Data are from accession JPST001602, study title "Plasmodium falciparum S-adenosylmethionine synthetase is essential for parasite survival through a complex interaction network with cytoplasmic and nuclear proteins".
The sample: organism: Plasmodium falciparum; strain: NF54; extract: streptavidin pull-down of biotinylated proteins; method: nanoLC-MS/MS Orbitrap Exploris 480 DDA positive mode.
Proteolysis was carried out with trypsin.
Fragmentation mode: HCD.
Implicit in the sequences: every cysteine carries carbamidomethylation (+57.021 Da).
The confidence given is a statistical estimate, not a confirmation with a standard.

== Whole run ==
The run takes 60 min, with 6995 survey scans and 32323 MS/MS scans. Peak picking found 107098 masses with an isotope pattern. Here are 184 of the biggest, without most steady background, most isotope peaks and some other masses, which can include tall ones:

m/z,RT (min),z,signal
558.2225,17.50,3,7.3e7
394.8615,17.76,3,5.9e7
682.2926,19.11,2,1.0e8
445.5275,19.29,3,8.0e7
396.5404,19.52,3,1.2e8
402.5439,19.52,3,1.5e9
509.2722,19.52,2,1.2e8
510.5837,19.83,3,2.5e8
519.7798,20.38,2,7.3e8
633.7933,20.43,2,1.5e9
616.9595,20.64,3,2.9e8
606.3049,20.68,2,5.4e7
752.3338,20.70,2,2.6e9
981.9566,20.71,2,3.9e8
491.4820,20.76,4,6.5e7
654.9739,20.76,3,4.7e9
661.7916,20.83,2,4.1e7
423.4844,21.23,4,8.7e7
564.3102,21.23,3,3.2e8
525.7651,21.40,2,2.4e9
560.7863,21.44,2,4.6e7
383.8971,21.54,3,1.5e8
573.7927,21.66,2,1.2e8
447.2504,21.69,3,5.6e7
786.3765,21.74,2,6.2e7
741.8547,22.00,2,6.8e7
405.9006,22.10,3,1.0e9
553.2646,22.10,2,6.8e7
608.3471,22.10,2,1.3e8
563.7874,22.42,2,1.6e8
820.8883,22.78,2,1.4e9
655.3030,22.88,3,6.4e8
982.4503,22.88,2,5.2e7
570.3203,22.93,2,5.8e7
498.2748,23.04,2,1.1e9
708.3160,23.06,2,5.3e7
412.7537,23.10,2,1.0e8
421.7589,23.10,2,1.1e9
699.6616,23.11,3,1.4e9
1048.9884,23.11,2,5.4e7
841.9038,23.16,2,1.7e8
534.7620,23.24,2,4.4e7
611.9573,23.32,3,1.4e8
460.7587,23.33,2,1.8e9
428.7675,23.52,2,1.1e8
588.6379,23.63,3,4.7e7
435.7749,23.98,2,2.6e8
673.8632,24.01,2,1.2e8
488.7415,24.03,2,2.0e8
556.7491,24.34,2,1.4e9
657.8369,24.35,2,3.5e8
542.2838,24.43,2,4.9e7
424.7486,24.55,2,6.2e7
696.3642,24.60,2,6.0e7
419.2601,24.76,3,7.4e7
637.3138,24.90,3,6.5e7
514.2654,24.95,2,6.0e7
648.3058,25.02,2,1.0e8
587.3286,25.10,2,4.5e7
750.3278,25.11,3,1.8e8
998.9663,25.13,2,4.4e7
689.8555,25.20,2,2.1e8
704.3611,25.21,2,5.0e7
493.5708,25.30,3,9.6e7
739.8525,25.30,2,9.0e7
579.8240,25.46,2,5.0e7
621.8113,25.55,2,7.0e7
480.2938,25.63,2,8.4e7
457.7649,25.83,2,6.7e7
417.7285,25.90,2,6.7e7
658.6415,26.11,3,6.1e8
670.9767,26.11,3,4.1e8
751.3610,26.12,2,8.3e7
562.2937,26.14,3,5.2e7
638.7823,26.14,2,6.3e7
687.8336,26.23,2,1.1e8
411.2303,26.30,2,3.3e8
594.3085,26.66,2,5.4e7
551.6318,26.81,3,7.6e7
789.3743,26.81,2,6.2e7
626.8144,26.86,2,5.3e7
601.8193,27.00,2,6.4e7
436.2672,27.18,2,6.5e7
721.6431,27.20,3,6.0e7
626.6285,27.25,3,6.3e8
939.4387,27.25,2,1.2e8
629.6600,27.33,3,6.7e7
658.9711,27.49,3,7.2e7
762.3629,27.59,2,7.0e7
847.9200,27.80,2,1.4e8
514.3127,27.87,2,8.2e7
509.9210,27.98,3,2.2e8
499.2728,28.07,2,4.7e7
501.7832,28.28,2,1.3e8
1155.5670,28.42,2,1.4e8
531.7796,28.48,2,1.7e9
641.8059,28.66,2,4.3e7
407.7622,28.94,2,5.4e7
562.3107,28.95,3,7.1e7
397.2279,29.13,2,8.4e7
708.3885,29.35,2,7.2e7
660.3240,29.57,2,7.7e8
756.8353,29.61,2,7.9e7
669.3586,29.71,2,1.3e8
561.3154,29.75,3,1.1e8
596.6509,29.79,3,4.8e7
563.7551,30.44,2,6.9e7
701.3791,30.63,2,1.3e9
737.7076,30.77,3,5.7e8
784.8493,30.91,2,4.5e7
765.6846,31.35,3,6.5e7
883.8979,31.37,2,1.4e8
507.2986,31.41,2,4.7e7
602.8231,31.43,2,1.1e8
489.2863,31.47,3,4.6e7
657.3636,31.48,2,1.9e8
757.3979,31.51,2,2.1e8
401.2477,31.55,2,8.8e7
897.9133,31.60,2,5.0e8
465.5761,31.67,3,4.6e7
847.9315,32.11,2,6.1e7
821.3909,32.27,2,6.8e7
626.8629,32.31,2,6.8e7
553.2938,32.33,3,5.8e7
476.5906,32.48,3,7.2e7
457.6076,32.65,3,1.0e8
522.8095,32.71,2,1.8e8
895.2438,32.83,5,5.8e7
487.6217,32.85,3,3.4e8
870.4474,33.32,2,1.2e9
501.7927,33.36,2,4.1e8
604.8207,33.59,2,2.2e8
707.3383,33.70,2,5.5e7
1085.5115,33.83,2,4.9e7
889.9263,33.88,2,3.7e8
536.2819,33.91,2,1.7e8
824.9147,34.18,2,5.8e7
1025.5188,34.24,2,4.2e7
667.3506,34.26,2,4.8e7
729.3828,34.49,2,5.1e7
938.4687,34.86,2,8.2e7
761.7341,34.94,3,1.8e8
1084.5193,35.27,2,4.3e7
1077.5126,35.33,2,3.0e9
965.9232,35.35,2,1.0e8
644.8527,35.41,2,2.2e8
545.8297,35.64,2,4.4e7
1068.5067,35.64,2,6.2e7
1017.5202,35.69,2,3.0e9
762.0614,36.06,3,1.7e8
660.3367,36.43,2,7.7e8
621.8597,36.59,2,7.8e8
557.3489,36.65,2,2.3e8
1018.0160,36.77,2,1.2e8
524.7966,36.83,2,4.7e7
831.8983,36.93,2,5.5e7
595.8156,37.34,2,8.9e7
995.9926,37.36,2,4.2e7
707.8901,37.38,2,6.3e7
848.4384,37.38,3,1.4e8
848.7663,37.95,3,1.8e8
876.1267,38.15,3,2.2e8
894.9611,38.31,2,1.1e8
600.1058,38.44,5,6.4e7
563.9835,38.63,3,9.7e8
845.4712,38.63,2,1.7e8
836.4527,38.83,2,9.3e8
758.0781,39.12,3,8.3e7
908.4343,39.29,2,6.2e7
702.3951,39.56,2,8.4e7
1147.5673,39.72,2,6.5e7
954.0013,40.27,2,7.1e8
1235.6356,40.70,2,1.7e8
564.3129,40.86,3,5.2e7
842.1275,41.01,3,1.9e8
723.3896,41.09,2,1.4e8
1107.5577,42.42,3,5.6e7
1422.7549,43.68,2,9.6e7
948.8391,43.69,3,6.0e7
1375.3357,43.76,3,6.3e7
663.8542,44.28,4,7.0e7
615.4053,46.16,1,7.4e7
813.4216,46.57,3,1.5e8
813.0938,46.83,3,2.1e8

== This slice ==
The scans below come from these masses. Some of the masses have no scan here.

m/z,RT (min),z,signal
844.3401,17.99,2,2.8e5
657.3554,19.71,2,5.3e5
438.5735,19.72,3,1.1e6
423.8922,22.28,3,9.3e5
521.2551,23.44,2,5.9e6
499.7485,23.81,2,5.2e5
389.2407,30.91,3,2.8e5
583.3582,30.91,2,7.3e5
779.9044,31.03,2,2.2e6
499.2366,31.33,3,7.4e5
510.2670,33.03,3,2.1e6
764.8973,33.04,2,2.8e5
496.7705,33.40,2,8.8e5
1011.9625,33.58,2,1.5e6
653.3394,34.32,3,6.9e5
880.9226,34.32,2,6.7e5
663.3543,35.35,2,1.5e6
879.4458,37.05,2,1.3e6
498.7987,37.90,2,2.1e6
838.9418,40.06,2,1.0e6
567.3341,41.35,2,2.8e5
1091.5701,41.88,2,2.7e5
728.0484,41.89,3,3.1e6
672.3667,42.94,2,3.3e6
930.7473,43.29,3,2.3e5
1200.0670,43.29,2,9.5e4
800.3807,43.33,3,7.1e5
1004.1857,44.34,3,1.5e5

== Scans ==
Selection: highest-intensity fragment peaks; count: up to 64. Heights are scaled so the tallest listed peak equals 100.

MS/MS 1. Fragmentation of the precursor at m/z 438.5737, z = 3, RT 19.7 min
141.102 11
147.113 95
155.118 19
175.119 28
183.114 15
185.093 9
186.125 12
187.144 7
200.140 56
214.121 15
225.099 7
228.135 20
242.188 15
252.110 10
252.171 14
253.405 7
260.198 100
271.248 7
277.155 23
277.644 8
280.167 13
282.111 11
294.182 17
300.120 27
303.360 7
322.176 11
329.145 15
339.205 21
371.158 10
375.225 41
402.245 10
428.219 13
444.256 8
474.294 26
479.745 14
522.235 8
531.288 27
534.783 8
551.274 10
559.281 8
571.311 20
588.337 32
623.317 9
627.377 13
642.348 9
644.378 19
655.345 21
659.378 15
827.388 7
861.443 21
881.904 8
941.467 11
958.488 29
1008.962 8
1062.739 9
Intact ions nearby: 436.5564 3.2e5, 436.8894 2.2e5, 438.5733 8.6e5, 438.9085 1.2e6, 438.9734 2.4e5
Top candidate: NLKPSDANVDIK
How sure: 99%
Alternatives: none close
Assigned peaks:
147.113 → y1
185.093 → internal-PS
186.125 → internal-NV-28
200.140 → a2
214.121 → internal-NV
228.135 → b2
242.188 → y2-18
260.198 → y2
282.111 → internal-PSD-18
300.120 → internal-PSD
329.145 → internal-NVD
339.205 → b3-17
371.158 → internal-PSDA
375.225 → y3
428.219 → internal-KPSD
474.294 → y4
479.745 → y9^2+
571.311 → y5-17
588.337 → y5
642.348 → y6-17
655.345 → b6
659.378 → y6
941.467 → y9-17
958.488 → y9

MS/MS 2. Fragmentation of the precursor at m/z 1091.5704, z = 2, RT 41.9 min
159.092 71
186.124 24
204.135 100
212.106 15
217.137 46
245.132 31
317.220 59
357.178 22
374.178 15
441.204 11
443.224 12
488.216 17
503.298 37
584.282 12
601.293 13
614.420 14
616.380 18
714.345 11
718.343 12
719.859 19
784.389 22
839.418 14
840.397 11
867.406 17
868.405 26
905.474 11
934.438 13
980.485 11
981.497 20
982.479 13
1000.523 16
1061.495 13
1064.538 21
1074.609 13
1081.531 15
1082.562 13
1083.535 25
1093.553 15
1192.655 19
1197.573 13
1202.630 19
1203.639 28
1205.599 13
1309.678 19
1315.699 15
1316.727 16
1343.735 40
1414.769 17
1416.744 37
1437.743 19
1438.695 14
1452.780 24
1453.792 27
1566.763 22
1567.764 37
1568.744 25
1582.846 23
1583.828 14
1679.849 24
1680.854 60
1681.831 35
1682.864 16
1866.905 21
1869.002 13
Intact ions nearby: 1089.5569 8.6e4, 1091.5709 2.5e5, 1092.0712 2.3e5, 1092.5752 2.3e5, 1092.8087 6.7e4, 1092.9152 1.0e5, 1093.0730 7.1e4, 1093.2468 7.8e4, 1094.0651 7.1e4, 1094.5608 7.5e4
Top candidate: MIENIEHLTNLEELWLGK
How sure: 99%
Alternatives: none close
Assigned peaks:
159.092 → immonium W
186.124 → y2-18
204.135 → y2
217.137 → a2
245.132 → b2
317.220 → y3
357.178 → internal-IEN
374.178 → b3
488.216 → b4
503.298 → y4
584.282 → b5-17
601.293 → b5
616.380 → y5
867.406 → b7
980.485 → b8
981.497 → b16-17^2+
1081.531 → b9
1082.562 → parent-18^2+
1202.630 → y10
1203.639 → y10 M+1
1452.780 → y12
1453.792 → y12 M+1
1566.763 → b13
1567.764 → b13 M+1
1679.849 → b14

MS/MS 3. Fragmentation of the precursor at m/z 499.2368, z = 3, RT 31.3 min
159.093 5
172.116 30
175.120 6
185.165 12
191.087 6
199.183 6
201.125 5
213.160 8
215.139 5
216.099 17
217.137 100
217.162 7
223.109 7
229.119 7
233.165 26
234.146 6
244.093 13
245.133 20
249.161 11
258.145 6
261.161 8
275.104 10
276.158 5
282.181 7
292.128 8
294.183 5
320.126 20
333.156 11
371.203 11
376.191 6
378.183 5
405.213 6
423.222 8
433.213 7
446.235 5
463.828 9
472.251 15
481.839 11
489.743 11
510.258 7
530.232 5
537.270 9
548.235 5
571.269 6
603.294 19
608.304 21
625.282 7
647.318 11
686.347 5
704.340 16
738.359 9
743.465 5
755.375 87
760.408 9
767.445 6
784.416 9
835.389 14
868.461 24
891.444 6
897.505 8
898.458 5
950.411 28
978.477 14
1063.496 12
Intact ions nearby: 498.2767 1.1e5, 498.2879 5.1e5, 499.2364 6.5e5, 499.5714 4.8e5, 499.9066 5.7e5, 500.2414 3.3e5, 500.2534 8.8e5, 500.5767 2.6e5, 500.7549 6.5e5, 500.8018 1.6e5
Top candidate: IN[+0.9840]GFLDMTMTHSK
How sure: 95%
Alternatives: none close
Assigned peaks:
201.125 → a2
229.119 → b2
234.146 → y2
258.145 → a3
371.203 → y3
405.213 → a4
433.213 → b4
472.251 → y4
603.294 → y5
625.282 → y11-18^2+
704.340 → y6
835.389 → y7
950.411 → y8
1063.496 → y9

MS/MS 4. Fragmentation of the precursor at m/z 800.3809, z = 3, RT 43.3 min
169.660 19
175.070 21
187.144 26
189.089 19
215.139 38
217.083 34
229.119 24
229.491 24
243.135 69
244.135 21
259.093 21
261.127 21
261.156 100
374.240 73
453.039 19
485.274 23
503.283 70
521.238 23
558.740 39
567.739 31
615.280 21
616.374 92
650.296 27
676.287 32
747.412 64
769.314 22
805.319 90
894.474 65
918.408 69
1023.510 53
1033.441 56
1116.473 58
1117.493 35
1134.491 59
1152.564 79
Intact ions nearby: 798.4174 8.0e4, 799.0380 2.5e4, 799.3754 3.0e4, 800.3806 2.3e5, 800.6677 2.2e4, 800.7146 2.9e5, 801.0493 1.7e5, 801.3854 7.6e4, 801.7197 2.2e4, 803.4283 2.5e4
Top candidate: DSSKEEEIDTLEEFMLEINK
How sure: 99%
Alternatives: none close
Assigned peaks:
175.070 → a2
187.144 → internal-TL-28
189.089 → internal-DT-28
215.139 → internal-TL
217.083 → internal-DT
229.119 → internal-ID
243.135 → y4-18^2+
259.093 → internal-EE
261.156 → y2
374.240 → y3
485.274 → y4-18
503.283 → y4
558.740 → b10-18^2+
567.739 → b10^2+
615.280 → b11-18^2+
616.374 → y5
676.287 → b6
747.412 → y6
805.319 → b7
894.474 → y7
918.408 → b8
1023.510 → y8
1033.441 → b9
1116.473 → b10-18
1134.491 → b10
1152.564 → y9

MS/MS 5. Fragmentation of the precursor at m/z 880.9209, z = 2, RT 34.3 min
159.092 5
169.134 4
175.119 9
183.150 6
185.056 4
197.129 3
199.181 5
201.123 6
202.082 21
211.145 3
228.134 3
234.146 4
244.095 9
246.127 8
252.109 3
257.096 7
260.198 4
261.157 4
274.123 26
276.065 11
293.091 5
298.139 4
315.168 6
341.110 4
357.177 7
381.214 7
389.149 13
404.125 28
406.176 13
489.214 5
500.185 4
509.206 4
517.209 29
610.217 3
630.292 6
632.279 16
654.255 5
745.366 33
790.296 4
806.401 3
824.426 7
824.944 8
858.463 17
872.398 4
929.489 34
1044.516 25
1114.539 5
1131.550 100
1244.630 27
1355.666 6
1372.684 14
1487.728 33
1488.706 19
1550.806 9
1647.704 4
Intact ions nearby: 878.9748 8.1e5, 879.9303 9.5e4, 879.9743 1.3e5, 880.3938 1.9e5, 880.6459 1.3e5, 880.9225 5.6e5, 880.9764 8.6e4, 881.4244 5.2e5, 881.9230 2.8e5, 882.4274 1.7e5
Top candidate: ICDQISDAILD[-18.0106]SCLR
How sure: 55%
Alternatives: ICDQISDAILDS[-18.0106]CLR (prob. 35%)
Positional isomers that this scan does not fully resolve.
Assigned peaks under the best match:
175.119 → y1
185.056 → internal-D[-18.0106]S
201.123 → internal-IS
244.095 → internal-DQ
246.127 → a2
274.123 → b2
276.065 → internal-CD
298.139 → internal-LD[-18.0106]S
357.177 → internal-DQI
389.149 → b3
404.125 → internal-CDQ
489.214 → a4
500.185 → b4-17
517.209 → b4
630.292 → b5
632.279 → y5
745.366 → y6
929.489 → y8
1044.516 → y9
1131.550 → y10
1244.630 → y11
1355.666 → y12-17
1372.684 → y12
1487.728 → y13

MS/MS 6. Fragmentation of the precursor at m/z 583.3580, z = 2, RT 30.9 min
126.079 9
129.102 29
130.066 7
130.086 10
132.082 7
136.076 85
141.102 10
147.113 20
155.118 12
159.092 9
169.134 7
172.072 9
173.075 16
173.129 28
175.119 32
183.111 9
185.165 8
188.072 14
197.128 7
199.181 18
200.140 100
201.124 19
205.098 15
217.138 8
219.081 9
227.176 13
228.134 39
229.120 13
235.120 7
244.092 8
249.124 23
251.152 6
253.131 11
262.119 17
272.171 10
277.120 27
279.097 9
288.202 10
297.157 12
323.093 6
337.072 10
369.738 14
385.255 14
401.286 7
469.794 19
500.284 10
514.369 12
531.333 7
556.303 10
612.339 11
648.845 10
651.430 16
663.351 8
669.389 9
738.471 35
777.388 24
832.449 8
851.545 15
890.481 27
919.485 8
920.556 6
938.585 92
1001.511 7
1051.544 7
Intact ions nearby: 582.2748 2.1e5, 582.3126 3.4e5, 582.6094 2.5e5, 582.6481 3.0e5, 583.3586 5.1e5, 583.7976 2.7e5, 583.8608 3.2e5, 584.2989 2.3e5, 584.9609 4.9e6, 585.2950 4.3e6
Top candidate: NISLSHIILR
How sure: 99%
Alternatives: none close
Assigned peaks:
175.119 → y1
200.140 → a2
228.134 → b2
288.202 → y2
297.157 → b3-18
369.738 → y6^2+
401.286 → y3
469.794 → y8^2+
514.369 → y4
651.430 → y5
738.471 → y6
851.545 → y7
920.556 → y8-18
938.585 → y8

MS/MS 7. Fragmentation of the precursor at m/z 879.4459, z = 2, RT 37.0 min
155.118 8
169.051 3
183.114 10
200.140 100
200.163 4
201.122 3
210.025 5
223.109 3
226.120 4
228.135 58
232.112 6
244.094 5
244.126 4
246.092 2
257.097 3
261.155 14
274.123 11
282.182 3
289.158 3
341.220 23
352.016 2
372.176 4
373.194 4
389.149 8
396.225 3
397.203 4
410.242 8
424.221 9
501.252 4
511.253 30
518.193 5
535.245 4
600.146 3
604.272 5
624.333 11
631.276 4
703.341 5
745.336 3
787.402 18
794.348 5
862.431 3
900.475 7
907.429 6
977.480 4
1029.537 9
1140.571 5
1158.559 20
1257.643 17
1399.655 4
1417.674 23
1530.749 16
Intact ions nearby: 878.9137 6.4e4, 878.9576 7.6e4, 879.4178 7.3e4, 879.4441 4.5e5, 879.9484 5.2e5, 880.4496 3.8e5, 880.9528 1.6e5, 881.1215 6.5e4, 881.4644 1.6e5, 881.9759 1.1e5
Top candidate: NILCVEELYISYNK
How sure: 99%
Alternatives: none close
Assigned peaks:
200.140 → a2
228.135 → b2
244.126 → y2-17
261.155 → y2
274.123 → internal-LC
341.220 → b3
372.176 → internal-EEL
373.194 → internal-LCV
389.149 → internal-CVE
424.221 → y3
501.252 → b4
511.253 → y4
518.193 → internal-CVEE
535.245 → internal-EELY
624.333 → y5
787.402 → y6
900.475 → y7
1029.537 → y8
1140.571 → y9-18
1158.559 → y9
1257.643 → y10
1399.655 → y11-18
1417.674 → y11
1530.749 → y12

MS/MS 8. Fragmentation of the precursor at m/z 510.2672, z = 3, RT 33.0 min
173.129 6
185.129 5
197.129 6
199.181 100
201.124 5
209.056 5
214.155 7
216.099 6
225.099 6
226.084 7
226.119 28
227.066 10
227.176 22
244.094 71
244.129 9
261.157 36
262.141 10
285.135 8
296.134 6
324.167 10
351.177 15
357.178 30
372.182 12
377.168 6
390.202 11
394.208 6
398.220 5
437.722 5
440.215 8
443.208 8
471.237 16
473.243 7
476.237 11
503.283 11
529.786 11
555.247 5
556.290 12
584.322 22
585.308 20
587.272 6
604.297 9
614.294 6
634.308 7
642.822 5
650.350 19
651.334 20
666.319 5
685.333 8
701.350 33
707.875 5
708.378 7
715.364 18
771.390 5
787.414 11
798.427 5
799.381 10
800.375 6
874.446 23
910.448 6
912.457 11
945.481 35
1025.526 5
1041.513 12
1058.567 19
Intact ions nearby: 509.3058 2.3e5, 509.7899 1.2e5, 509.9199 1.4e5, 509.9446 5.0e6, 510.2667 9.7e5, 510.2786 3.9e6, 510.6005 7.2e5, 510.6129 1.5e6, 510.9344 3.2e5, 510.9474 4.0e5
Top candidate: SVHFIMLPQVDDK
How sure: 99%
Alternatives: none close
Assigned peaks:
244.129 → y2-18
262.141 → y2
324.167 → b3
351.177 → y6^2+
377.168 → y3
398.220 → internal-HFI
440.215 → internal-PQVD
471.237 → b4
473.243 → y8^2+
476.237 → y4
529.786 → y9^2+
555.247 → internal-PQVDD
584.322 → b5
587.272 → y5-17
604.297 → y5
701.350 → y6
715.364 → b6
945.481 → y8
1058.567 → y9
Probably mixed in: LLDQLASHFIENK/3 at m/z 509.94, with b2 227.176, y2 261.157, y3 390.202, y4 503.283, y5 650.350, y6 787.414, y7 874.446

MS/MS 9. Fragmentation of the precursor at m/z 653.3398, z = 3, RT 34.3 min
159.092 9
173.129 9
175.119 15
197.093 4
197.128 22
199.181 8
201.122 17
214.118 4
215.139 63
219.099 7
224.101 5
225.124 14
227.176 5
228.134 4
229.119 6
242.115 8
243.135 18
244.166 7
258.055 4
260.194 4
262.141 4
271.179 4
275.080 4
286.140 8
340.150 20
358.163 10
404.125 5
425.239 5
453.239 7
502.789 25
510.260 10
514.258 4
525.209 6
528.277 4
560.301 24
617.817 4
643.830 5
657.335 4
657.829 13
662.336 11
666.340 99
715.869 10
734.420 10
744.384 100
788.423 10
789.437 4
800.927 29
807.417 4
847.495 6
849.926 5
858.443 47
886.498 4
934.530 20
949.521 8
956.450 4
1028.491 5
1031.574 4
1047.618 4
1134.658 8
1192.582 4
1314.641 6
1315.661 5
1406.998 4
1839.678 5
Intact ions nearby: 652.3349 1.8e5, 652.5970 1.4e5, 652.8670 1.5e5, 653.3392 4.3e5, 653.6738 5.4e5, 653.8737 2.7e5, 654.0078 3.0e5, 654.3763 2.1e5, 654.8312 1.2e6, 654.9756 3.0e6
Top candidate: EIDIGVPDDNGRFEILR
How sure: 99%
Alternatives: none close
Assigned peaks:
175.119 → y1
197.128 → internal-VP
199.181 → internal-IL-28
201.122 → internal-ID-28
215.139 → a2
225.124 → b2-18
227.176 → internal-IL
229.119 → internal-ID
243.135 → b2
271.179 → y2-17
286.140 → internal-DIG
340.150 → b3-18
358.163 → b3
453.239 → b4-18
502.789 → y8^2+
510.260 → b5-18
528.277 → b5
560.301 → y9^2+
617.817 → y10^2+
657.335 → y11-18^2+
657.829 → y11-17^2+
666.340 → y11^2+
715.869 → y12^2+
744.384 → y13^2+
800.927 → y14^2+
849.926 → y15-17^2+
858.443 → y15^2+
1314.641 → y11-17

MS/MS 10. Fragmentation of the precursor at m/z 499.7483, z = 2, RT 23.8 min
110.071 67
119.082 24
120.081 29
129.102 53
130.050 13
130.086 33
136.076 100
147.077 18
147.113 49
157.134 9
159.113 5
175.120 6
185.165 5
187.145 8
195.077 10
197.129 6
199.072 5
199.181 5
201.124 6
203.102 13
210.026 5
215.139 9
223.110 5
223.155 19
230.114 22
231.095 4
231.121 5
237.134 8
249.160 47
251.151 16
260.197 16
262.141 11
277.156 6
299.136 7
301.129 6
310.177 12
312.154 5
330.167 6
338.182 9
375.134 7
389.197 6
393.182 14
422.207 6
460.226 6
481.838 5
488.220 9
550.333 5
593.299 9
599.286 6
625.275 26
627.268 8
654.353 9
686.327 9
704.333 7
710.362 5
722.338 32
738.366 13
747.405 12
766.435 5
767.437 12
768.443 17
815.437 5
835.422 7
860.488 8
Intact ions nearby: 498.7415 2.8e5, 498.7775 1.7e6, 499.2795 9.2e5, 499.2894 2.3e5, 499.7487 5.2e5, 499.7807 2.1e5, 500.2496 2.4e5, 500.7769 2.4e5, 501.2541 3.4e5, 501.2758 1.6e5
Top candidate: YIESIMDK
How sure: 99%
Alternatives: none close
Assigned peaks:
129.102 → y1-18
130.086 → y1-17
136.076 → immonium Y
147.113 → y1
249.160 → a2
262.141 → y2
277.156 → b2
312.154 → internal-IES-18
330.167 → internal-IES
393.182 → y3
593.299 → y5
704.333 → y6-18
722.338 → y6
835.422 → y7

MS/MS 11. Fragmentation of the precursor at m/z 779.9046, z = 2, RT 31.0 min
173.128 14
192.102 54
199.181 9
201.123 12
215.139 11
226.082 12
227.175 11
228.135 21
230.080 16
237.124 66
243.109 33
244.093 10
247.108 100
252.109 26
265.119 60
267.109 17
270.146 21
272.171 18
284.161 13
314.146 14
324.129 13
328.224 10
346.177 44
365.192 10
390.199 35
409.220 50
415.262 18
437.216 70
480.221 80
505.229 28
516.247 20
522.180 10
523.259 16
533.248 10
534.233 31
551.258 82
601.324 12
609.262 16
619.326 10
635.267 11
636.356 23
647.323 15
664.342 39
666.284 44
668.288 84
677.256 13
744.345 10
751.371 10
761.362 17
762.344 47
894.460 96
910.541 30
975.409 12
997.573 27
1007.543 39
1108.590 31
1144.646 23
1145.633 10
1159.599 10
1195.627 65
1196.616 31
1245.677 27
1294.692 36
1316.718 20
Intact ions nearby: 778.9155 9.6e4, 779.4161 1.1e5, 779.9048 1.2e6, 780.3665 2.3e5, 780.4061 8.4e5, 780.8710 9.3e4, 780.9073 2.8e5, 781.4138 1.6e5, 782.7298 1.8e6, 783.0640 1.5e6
Top candidate: YTVSTIIIYDNEK
How sure: 99%
Alternatives: none close
Assigned peaks:
237.124 → a2
247.108 → b2-18
265.119 → b2
328.224 → internal-TII
346.177 → b3-18
390.199 → y3
505.229 → y4
522.180 → internal-YDNE
668.288 → y5
894.460 → y7
1007.543 → y8
1108.590 → y9
1195.627 → y10
1294.692 → y11

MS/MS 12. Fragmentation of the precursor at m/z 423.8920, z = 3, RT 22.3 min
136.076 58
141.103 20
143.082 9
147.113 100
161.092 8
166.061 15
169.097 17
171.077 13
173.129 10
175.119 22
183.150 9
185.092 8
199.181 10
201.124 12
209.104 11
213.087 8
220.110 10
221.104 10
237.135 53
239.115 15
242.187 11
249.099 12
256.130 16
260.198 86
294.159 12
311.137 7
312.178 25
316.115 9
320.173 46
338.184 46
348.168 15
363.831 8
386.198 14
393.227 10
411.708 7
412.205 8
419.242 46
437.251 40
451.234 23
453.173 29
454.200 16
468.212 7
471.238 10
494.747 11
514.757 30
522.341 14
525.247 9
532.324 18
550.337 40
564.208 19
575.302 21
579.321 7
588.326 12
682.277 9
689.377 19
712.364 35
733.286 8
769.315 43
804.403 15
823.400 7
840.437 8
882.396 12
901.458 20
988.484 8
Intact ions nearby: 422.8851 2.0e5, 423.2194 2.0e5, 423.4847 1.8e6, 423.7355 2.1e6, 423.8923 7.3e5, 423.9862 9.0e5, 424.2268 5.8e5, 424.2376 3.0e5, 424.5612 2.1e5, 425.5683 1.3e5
Top candidate: LPASPDTYIHR
How sure: 99%
Alternatives: none close
Assigned peaks:
136.076 → immonium Y
175.119 → y1
183.150 → a2
312.178 → y2
386.198 → y10^3+
451.234 → y7^2+
494.747 → y8^2+
588.326 → y4
689.377 → y5
804.403 → y6
901.458 → y7
988.484 → y8

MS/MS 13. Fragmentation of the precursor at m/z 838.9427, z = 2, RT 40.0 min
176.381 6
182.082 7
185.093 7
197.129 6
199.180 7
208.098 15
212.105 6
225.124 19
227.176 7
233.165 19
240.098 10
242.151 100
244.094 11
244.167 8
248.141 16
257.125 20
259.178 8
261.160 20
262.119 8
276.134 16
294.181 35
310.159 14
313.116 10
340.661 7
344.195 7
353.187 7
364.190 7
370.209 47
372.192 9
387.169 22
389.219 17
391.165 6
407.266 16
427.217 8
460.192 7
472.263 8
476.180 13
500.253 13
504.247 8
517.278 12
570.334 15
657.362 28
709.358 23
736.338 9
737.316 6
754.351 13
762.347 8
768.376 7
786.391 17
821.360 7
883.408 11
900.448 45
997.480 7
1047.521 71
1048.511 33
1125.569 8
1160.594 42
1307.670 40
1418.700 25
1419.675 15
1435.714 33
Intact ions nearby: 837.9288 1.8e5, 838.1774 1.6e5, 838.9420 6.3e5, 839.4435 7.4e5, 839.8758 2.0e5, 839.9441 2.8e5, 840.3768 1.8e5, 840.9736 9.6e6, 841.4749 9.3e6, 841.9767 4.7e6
Top candidate: LQQFLFNESYIFK
How sure: 99%
Alternatives: none close
Assigned peaks:
225.124 → b2-17
233.165 → internal-FL-28
242.151 → b2
244.094 → internal-NE
248.141 → internal-QF-28
257.125 → internal-QQ
261.160 → internal-FL
262.119 → internal-FN
276.134 → internal-QF
294.181 → y2
353.187 → b3-17
364.190 → internal-SYI
370.209 → b3
389.219 → internal-QFL
391.165 → internal-FNE
407.266 → y3
500.253 → b4-17
504.247 → internal-LFNE
517.278 → b4
570.334 → y4
657.362 → y5
709.358 → y11-18^2+
900.448 → y7
1047.521 → y8
1160.594 → y9
1307.670 → y10
1418.700 → y11-17

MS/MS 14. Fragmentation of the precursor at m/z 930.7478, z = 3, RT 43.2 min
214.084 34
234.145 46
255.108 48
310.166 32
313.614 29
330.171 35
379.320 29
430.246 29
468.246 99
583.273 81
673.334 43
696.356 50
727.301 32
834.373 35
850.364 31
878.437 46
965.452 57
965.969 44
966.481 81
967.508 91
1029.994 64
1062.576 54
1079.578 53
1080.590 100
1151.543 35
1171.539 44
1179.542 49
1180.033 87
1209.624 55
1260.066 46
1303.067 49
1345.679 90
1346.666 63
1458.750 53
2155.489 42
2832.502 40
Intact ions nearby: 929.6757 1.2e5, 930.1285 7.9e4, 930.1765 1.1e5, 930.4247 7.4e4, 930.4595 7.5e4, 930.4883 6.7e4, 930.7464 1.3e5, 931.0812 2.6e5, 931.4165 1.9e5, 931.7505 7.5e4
Top candidate: NASCGNEECFYLHELGNVIDSFSK
How sure: 90%
Alternatives: none close
Assigned peaks:
234.145 → y2
255.108 → b3-18
468.246 → y4
583.273 → y5
673.334 → y12^2+
696.356 → y6
966.481 → y9
1079.578 → y10
1179.542 → y20^2+
1303.067 → y22^2+
1345.679 → y12
1458.750 → y13

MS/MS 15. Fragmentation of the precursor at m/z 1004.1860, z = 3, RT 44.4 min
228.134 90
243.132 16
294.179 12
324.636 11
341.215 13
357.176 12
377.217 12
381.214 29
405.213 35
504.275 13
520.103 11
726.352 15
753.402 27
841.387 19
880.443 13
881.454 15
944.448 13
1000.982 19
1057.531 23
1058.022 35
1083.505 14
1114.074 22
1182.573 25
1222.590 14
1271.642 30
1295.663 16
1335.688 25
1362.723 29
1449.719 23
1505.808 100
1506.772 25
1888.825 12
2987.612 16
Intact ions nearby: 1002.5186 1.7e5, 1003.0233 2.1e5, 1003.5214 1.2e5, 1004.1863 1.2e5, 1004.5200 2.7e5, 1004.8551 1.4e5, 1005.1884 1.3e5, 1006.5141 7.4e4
Top candidate: LNLENSIIIIDEGHNIENVAEEAVSFK
How sure: 99%
Alternatives: none close
Assigned peaks:
228.134 → b2
243.132 → internal-LE
294.179 → y2
341.215 → b3
357.176 → internal-NLE
381.214 → y3
405.213 → y7^2+
880.443 → y8
881.454 → y8 M+1
944.448 → y17^2+
1000.982 → y18^2+
1057.531 → y19^2+
1114.074 → y20^2+
1222.590 → y11
1335.688 → y12
1449.719 → y13

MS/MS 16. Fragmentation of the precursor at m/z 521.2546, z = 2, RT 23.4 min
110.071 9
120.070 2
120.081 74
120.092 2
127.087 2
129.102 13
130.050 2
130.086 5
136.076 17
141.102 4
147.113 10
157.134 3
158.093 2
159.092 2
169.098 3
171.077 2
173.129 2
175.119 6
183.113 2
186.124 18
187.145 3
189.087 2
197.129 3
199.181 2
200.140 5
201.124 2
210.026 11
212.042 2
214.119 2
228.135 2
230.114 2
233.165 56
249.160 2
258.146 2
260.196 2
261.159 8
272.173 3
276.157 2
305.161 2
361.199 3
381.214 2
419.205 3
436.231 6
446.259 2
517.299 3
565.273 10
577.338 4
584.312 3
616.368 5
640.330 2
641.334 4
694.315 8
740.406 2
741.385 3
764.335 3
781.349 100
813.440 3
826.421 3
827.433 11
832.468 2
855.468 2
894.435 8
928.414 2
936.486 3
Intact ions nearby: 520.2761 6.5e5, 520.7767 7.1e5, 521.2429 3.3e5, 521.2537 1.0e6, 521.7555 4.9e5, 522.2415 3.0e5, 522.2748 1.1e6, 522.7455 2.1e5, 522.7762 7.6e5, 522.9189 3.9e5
Top candidate: FISEENFR
How sure: 99%
Alternatives: none close
Assigned peaks:
120.081 → immonium F
158.093 → y1-17
173.129 → internal-IS-28
175.119 → y1
183.113 → internal-IS-18
201.124 → internal-IS
233.165 → a2
261.159 → b2
305.161 → y2-17
419.205 → y3-17
436.231 → y3
565.273 → y4
694.315 → y5
781.349 → y6
894.435 → y7

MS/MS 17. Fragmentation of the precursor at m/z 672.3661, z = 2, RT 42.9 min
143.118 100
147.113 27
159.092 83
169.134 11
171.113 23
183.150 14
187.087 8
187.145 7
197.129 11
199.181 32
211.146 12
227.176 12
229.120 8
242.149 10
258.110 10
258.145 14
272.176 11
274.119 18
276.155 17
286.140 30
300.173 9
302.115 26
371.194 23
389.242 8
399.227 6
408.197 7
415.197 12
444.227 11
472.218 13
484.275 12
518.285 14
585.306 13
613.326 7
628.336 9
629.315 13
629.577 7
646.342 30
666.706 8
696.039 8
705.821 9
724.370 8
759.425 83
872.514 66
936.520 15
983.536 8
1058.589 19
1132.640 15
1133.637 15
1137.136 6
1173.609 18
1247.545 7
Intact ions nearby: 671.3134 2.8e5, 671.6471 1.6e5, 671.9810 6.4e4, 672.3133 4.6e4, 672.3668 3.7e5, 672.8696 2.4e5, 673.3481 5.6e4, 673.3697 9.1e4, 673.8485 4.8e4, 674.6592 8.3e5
Top candidate: GLDWLLQEIEK
How sure: 99%
Alternatives: none close
Assigned peaks:
143.118 → a2
147.113 → y1
159.092 → immonium W
171.113 → b2
199.181 → internal-LL-28
227.176 → internal-LL
229.120 → internal-LD
242.149 → internal-LQ
258.110 → internal-QE
258.145 → a3
272.176 → internal-WL-28
274.119 → internal-DW-28
276.155 → y2
286.140 → b3
300.173 → internal-WL
302.115 → internal-DW
371.194 → internal-LQE
389.242 → y3
415.197 → internal-LDW
444.227 → a4
472.218 → b4
484.275 → internal-LLQE
518.285 → y4
585.306 → b5
628.336 → y5-18
629.315 → y5-17
646.342 → y5
759.425 → y6
872.514 → y7
1058.589 → y8
1173.609 → y9

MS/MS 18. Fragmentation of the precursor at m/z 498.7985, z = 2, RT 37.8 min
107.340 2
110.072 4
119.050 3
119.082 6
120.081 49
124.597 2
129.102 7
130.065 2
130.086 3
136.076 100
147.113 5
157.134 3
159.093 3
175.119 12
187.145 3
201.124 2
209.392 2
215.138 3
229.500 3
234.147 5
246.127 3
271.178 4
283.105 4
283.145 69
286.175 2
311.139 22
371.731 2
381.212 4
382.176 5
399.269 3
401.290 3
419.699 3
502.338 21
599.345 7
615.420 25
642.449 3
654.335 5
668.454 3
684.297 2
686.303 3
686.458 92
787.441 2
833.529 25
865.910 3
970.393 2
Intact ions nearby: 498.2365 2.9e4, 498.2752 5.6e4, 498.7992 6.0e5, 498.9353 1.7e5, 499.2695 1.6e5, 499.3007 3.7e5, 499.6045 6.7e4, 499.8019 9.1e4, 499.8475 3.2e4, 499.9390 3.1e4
Top candidate: YFALTLLR
How sure: 99%
Alternatives: none close
Assigned peaks:
120.081 → immonium F
136.076 → immonium Y
175.119 → y1
187.145 → internal-LT-28
215.138 → internal-LT
271.178 → y2-17
283.145 → a2
286.175 → internal-ALT
311.139 → b2
382.176 → b3
401.290 → y3
502.338 → y4
615.420 → y5
668.454 → y6-18
686.458 → y6
833.529 → y7

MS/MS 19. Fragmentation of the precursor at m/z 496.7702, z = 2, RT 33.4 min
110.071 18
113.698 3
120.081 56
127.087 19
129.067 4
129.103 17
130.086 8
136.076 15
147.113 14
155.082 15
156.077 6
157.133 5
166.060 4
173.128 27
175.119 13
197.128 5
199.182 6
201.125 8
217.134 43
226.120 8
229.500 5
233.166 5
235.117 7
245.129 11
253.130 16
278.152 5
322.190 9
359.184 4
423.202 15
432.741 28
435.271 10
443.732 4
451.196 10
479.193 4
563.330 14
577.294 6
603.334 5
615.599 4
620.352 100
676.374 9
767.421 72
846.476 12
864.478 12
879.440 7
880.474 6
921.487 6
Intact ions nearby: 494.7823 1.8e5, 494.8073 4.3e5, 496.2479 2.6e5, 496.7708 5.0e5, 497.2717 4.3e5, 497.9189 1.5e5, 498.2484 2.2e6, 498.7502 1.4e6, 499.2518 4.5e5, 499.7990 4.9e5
Top candidate: AGPFGQLFR
How sure: 90%
Alternatives: none close
Assigned peaks:
120.081 → immonium F
127.087 → internal-GP-28
129.067 → b2
155.082 → internal-GP
175.119 → y1
217.134 → internal-PF-28
226.120 → b3
245.129 → internal-PF
322.190 → y2
432.741 → y7^2+
435.271 → y3
563.330 → y4
603.334 → y5-17
620.352 → y5
767.421 → y6
864.478 → y7
921.487 → y8

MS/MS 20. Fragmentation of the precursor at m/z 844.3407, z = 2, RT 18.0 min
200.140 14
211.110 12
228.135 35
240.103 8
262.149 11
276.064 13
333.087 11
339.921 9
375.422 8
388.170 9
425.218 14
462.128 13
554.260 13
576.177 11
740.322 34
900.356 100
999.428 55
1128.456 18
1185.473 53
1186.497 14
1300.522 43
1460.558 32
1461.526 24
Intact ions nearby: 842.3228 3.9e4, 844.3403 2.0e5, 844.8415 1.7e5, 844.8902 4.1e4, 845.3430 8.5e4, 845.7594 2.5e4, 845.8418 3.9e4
Top candidate: INCDGEVCGEEYSR
How sure: 99%
Alternatives: none close
Assigned peaks:
200.140 → a2
211.110 → b2-17
228.135 → b2
262.149 → y2
276.064 → internal-CD
333.087 → internal-CDG
388.170 → b3
425.218 → y3
462.128 → internal-CDGE
554.260 → y4
740.322 → y6
900.356 → y7
999.428 → y8
1128.456 → y9
1185.473 → y10
1300.522 → y11
1460.558 → y12

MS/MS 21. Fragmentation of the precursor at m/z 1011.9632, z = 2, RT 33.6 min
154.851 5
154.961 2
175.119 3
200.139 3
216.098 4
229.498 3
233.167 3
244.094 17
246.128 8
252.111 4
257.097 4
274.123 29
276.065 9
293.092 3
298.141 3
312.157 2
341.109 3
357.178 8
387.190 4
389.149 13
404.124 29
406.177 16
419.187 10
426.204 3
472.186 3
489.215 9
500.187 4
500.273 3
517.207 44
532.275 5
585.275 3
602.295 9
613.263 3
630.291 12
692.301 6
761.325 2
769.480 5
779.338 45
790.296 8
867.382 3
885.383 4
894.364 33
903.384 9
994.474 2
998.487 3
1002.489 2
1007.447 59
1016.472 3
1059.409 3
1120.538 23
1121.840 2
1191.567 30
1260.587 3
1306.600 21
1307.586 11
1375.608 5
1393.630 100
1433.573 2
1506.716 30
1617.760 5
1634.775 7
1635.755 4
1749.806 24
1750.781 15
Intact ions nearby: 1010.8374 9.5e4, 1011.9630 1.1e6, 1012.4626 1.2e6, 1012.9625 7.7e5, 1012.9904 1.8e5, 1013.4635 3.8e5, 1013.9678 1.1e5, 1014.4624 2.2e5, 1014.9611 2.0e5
Top candidate: ICDQISDAILDSCLRED
How sure: 99%
Alternatives: none close
Assigned peaks:
216.098 → internal-DQ-28
244.094 → internal-DQ
246.128 → a2
274.123 → b2
276.065 → internal-CD
357.178 → internal-DQI
387.190 → internal-ISDA
389.149 → b3
404.124 → internal-CDQ
419.187 → y3
489.215 → a4
500.187 → b4-17
517.207 → b4
532.275 → y4
602.295 → a5
613.263 → b5-17
630.291 → b5
692.301 → y5
761.325 → y6-18
779.338 → y6
885.383 → b8-18
894.364 → y7
903.384 → b8
1007.447 → y8
1016.472 → b9
1120.538 → y9
1191.567 → y10
1306.600 → y11
1375.608 → y12-18
1393.630 → y12
1506.716 → y13
1617.760 → y14-17
1634.775 → y14
1749.806 → y15

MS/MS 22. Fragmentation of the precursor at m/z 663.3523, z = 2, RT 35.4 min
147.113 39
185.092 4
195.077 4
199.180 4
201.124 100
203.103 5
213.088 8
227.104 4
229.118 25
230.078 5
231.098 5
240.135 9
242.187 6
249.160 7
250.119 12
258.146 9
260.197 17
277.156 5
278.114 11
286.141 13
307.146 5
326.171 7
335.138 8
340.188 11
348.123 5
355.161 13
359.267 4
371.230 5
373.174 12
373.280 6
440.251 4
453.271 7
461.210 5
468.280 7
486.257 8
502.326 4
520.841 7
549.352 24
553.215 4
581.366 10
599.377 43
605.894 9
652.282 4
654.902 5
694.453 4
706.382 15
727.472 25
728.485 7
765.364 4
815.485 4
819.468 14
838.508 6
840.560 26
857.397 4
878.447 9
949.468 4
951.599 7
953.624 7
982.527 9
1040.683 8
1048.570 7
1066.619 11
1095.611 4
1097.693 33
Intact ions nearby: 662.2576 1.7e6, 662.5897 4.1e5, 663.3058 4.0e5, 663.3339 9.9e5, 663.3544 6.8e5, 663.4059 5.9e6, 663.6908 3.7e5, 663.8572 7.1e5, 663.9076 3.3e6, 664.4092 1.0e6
Top candidate: ETLYISMELVK
How sure: 85%
Alternatives: none close
Assigned peaks:
147.113 → y1
203.103 → a2
213.088 → b2-18
231.098 → b2
326.171 → b3-18
359.267 → y3
706.382 → y6
819.468 → y7
982.527 → y8
1095.611 → y9
Probably mixed in: DIGSLLKPEILK/2 at m/z 663.41, with b2 229.118, y2 260.197, b3 286.141, b4 373.174, y3 373.280, b5 486.257, y4 502.326, y5 599.377, y6 727.472, y7 840.560, b10 1066.619, y10 1097.693

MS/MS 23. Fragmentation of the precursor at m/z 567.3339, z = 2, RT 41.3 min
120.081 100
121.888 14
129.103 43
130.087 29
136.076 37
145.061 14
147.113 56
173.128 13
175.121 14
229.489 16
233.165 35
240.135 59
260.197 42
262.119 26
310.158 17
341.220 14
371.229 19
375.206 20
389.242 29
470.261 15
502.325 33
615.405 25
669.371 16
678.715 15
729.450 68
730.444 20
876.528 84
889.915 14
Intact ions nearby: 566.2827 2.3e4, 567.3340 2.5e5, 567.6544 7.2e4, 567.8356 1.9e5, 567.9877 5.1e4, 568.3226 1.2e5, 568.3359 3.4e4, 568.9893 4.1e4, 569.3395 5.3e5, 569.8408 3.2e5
Top candidate: GSLFNLIELK
How sure: 99%
Alternatives: none close
Assigned peaks:
120.081 → immonium F
129.103 → y1-18
130.087 → y1-17
145.061 → b2
147.113 → y1
240.135 → b3-18
260.197 → y2
262.119 → internal-FN
341.220 → internal-NLI
371.229 → y3-18
375.206 → internal-LFN
389.242 → y3
470.261 → internal-NLIE
502.325 → y4
615.405 → y5
729.450 → y6
876.528 → y7

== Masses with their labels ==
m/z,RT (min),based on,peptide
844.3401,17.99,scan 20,INCDGEVCGEEYSR
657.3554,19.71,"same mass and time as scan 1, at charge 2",NLKPSDANVDIK
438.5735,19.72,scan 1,NLKPSDANVDIK
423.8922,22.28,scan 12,LPASPDTYIHR
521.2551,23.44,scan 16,FISEENFR
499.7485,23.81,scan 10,YIESIMDK
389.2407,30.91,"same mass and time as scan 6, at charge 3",NISLSHIILR
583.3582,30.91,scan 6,NISLSHIILR
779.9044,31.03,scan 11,YTVSTIIIYDNEK
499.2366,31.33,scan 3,IN[+0.9840]GFLDMTMTHSK
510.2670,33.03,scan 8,SVHFIMLPQVDDK
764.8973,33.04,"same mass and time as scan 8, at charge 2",SVHFIMLPQVDDK
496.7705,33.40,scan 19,AGPFGQLFR
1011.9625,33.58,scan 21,ICDQISDAILDSCLRED
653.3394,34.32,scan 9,EIDIGVPDDNGRFEILR
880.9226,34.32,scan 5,ICDQISDAILD[-18.0106]SCLR (site uncertain)
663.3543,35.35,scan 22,ETLYISMELVK
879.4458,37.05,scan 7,NILCVEELYISYNK
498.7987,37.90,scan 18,YFALTLLR
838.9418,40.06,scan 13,LQQFLFNESYIFK
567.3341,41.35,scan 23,GSLFNLIELK
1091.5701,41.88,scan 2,MIENIEHLTNLEELWLGK
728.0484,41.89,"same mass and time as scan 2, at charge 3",MIENIEHLTNLEELWLGK
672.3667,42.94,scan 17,GLDWLLQEIEK
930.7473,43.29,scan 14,NASCGNEECFYLHELGNVIDSFSK
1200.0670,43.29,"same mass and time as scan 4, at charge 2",DSSKEEEIDTLEEFMLEINK
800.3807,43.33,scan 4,DSSKEEEIDTLEEFMLEINK
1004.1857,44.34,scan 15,LNLENSIIIIDEGHNIENVAEEAVSFK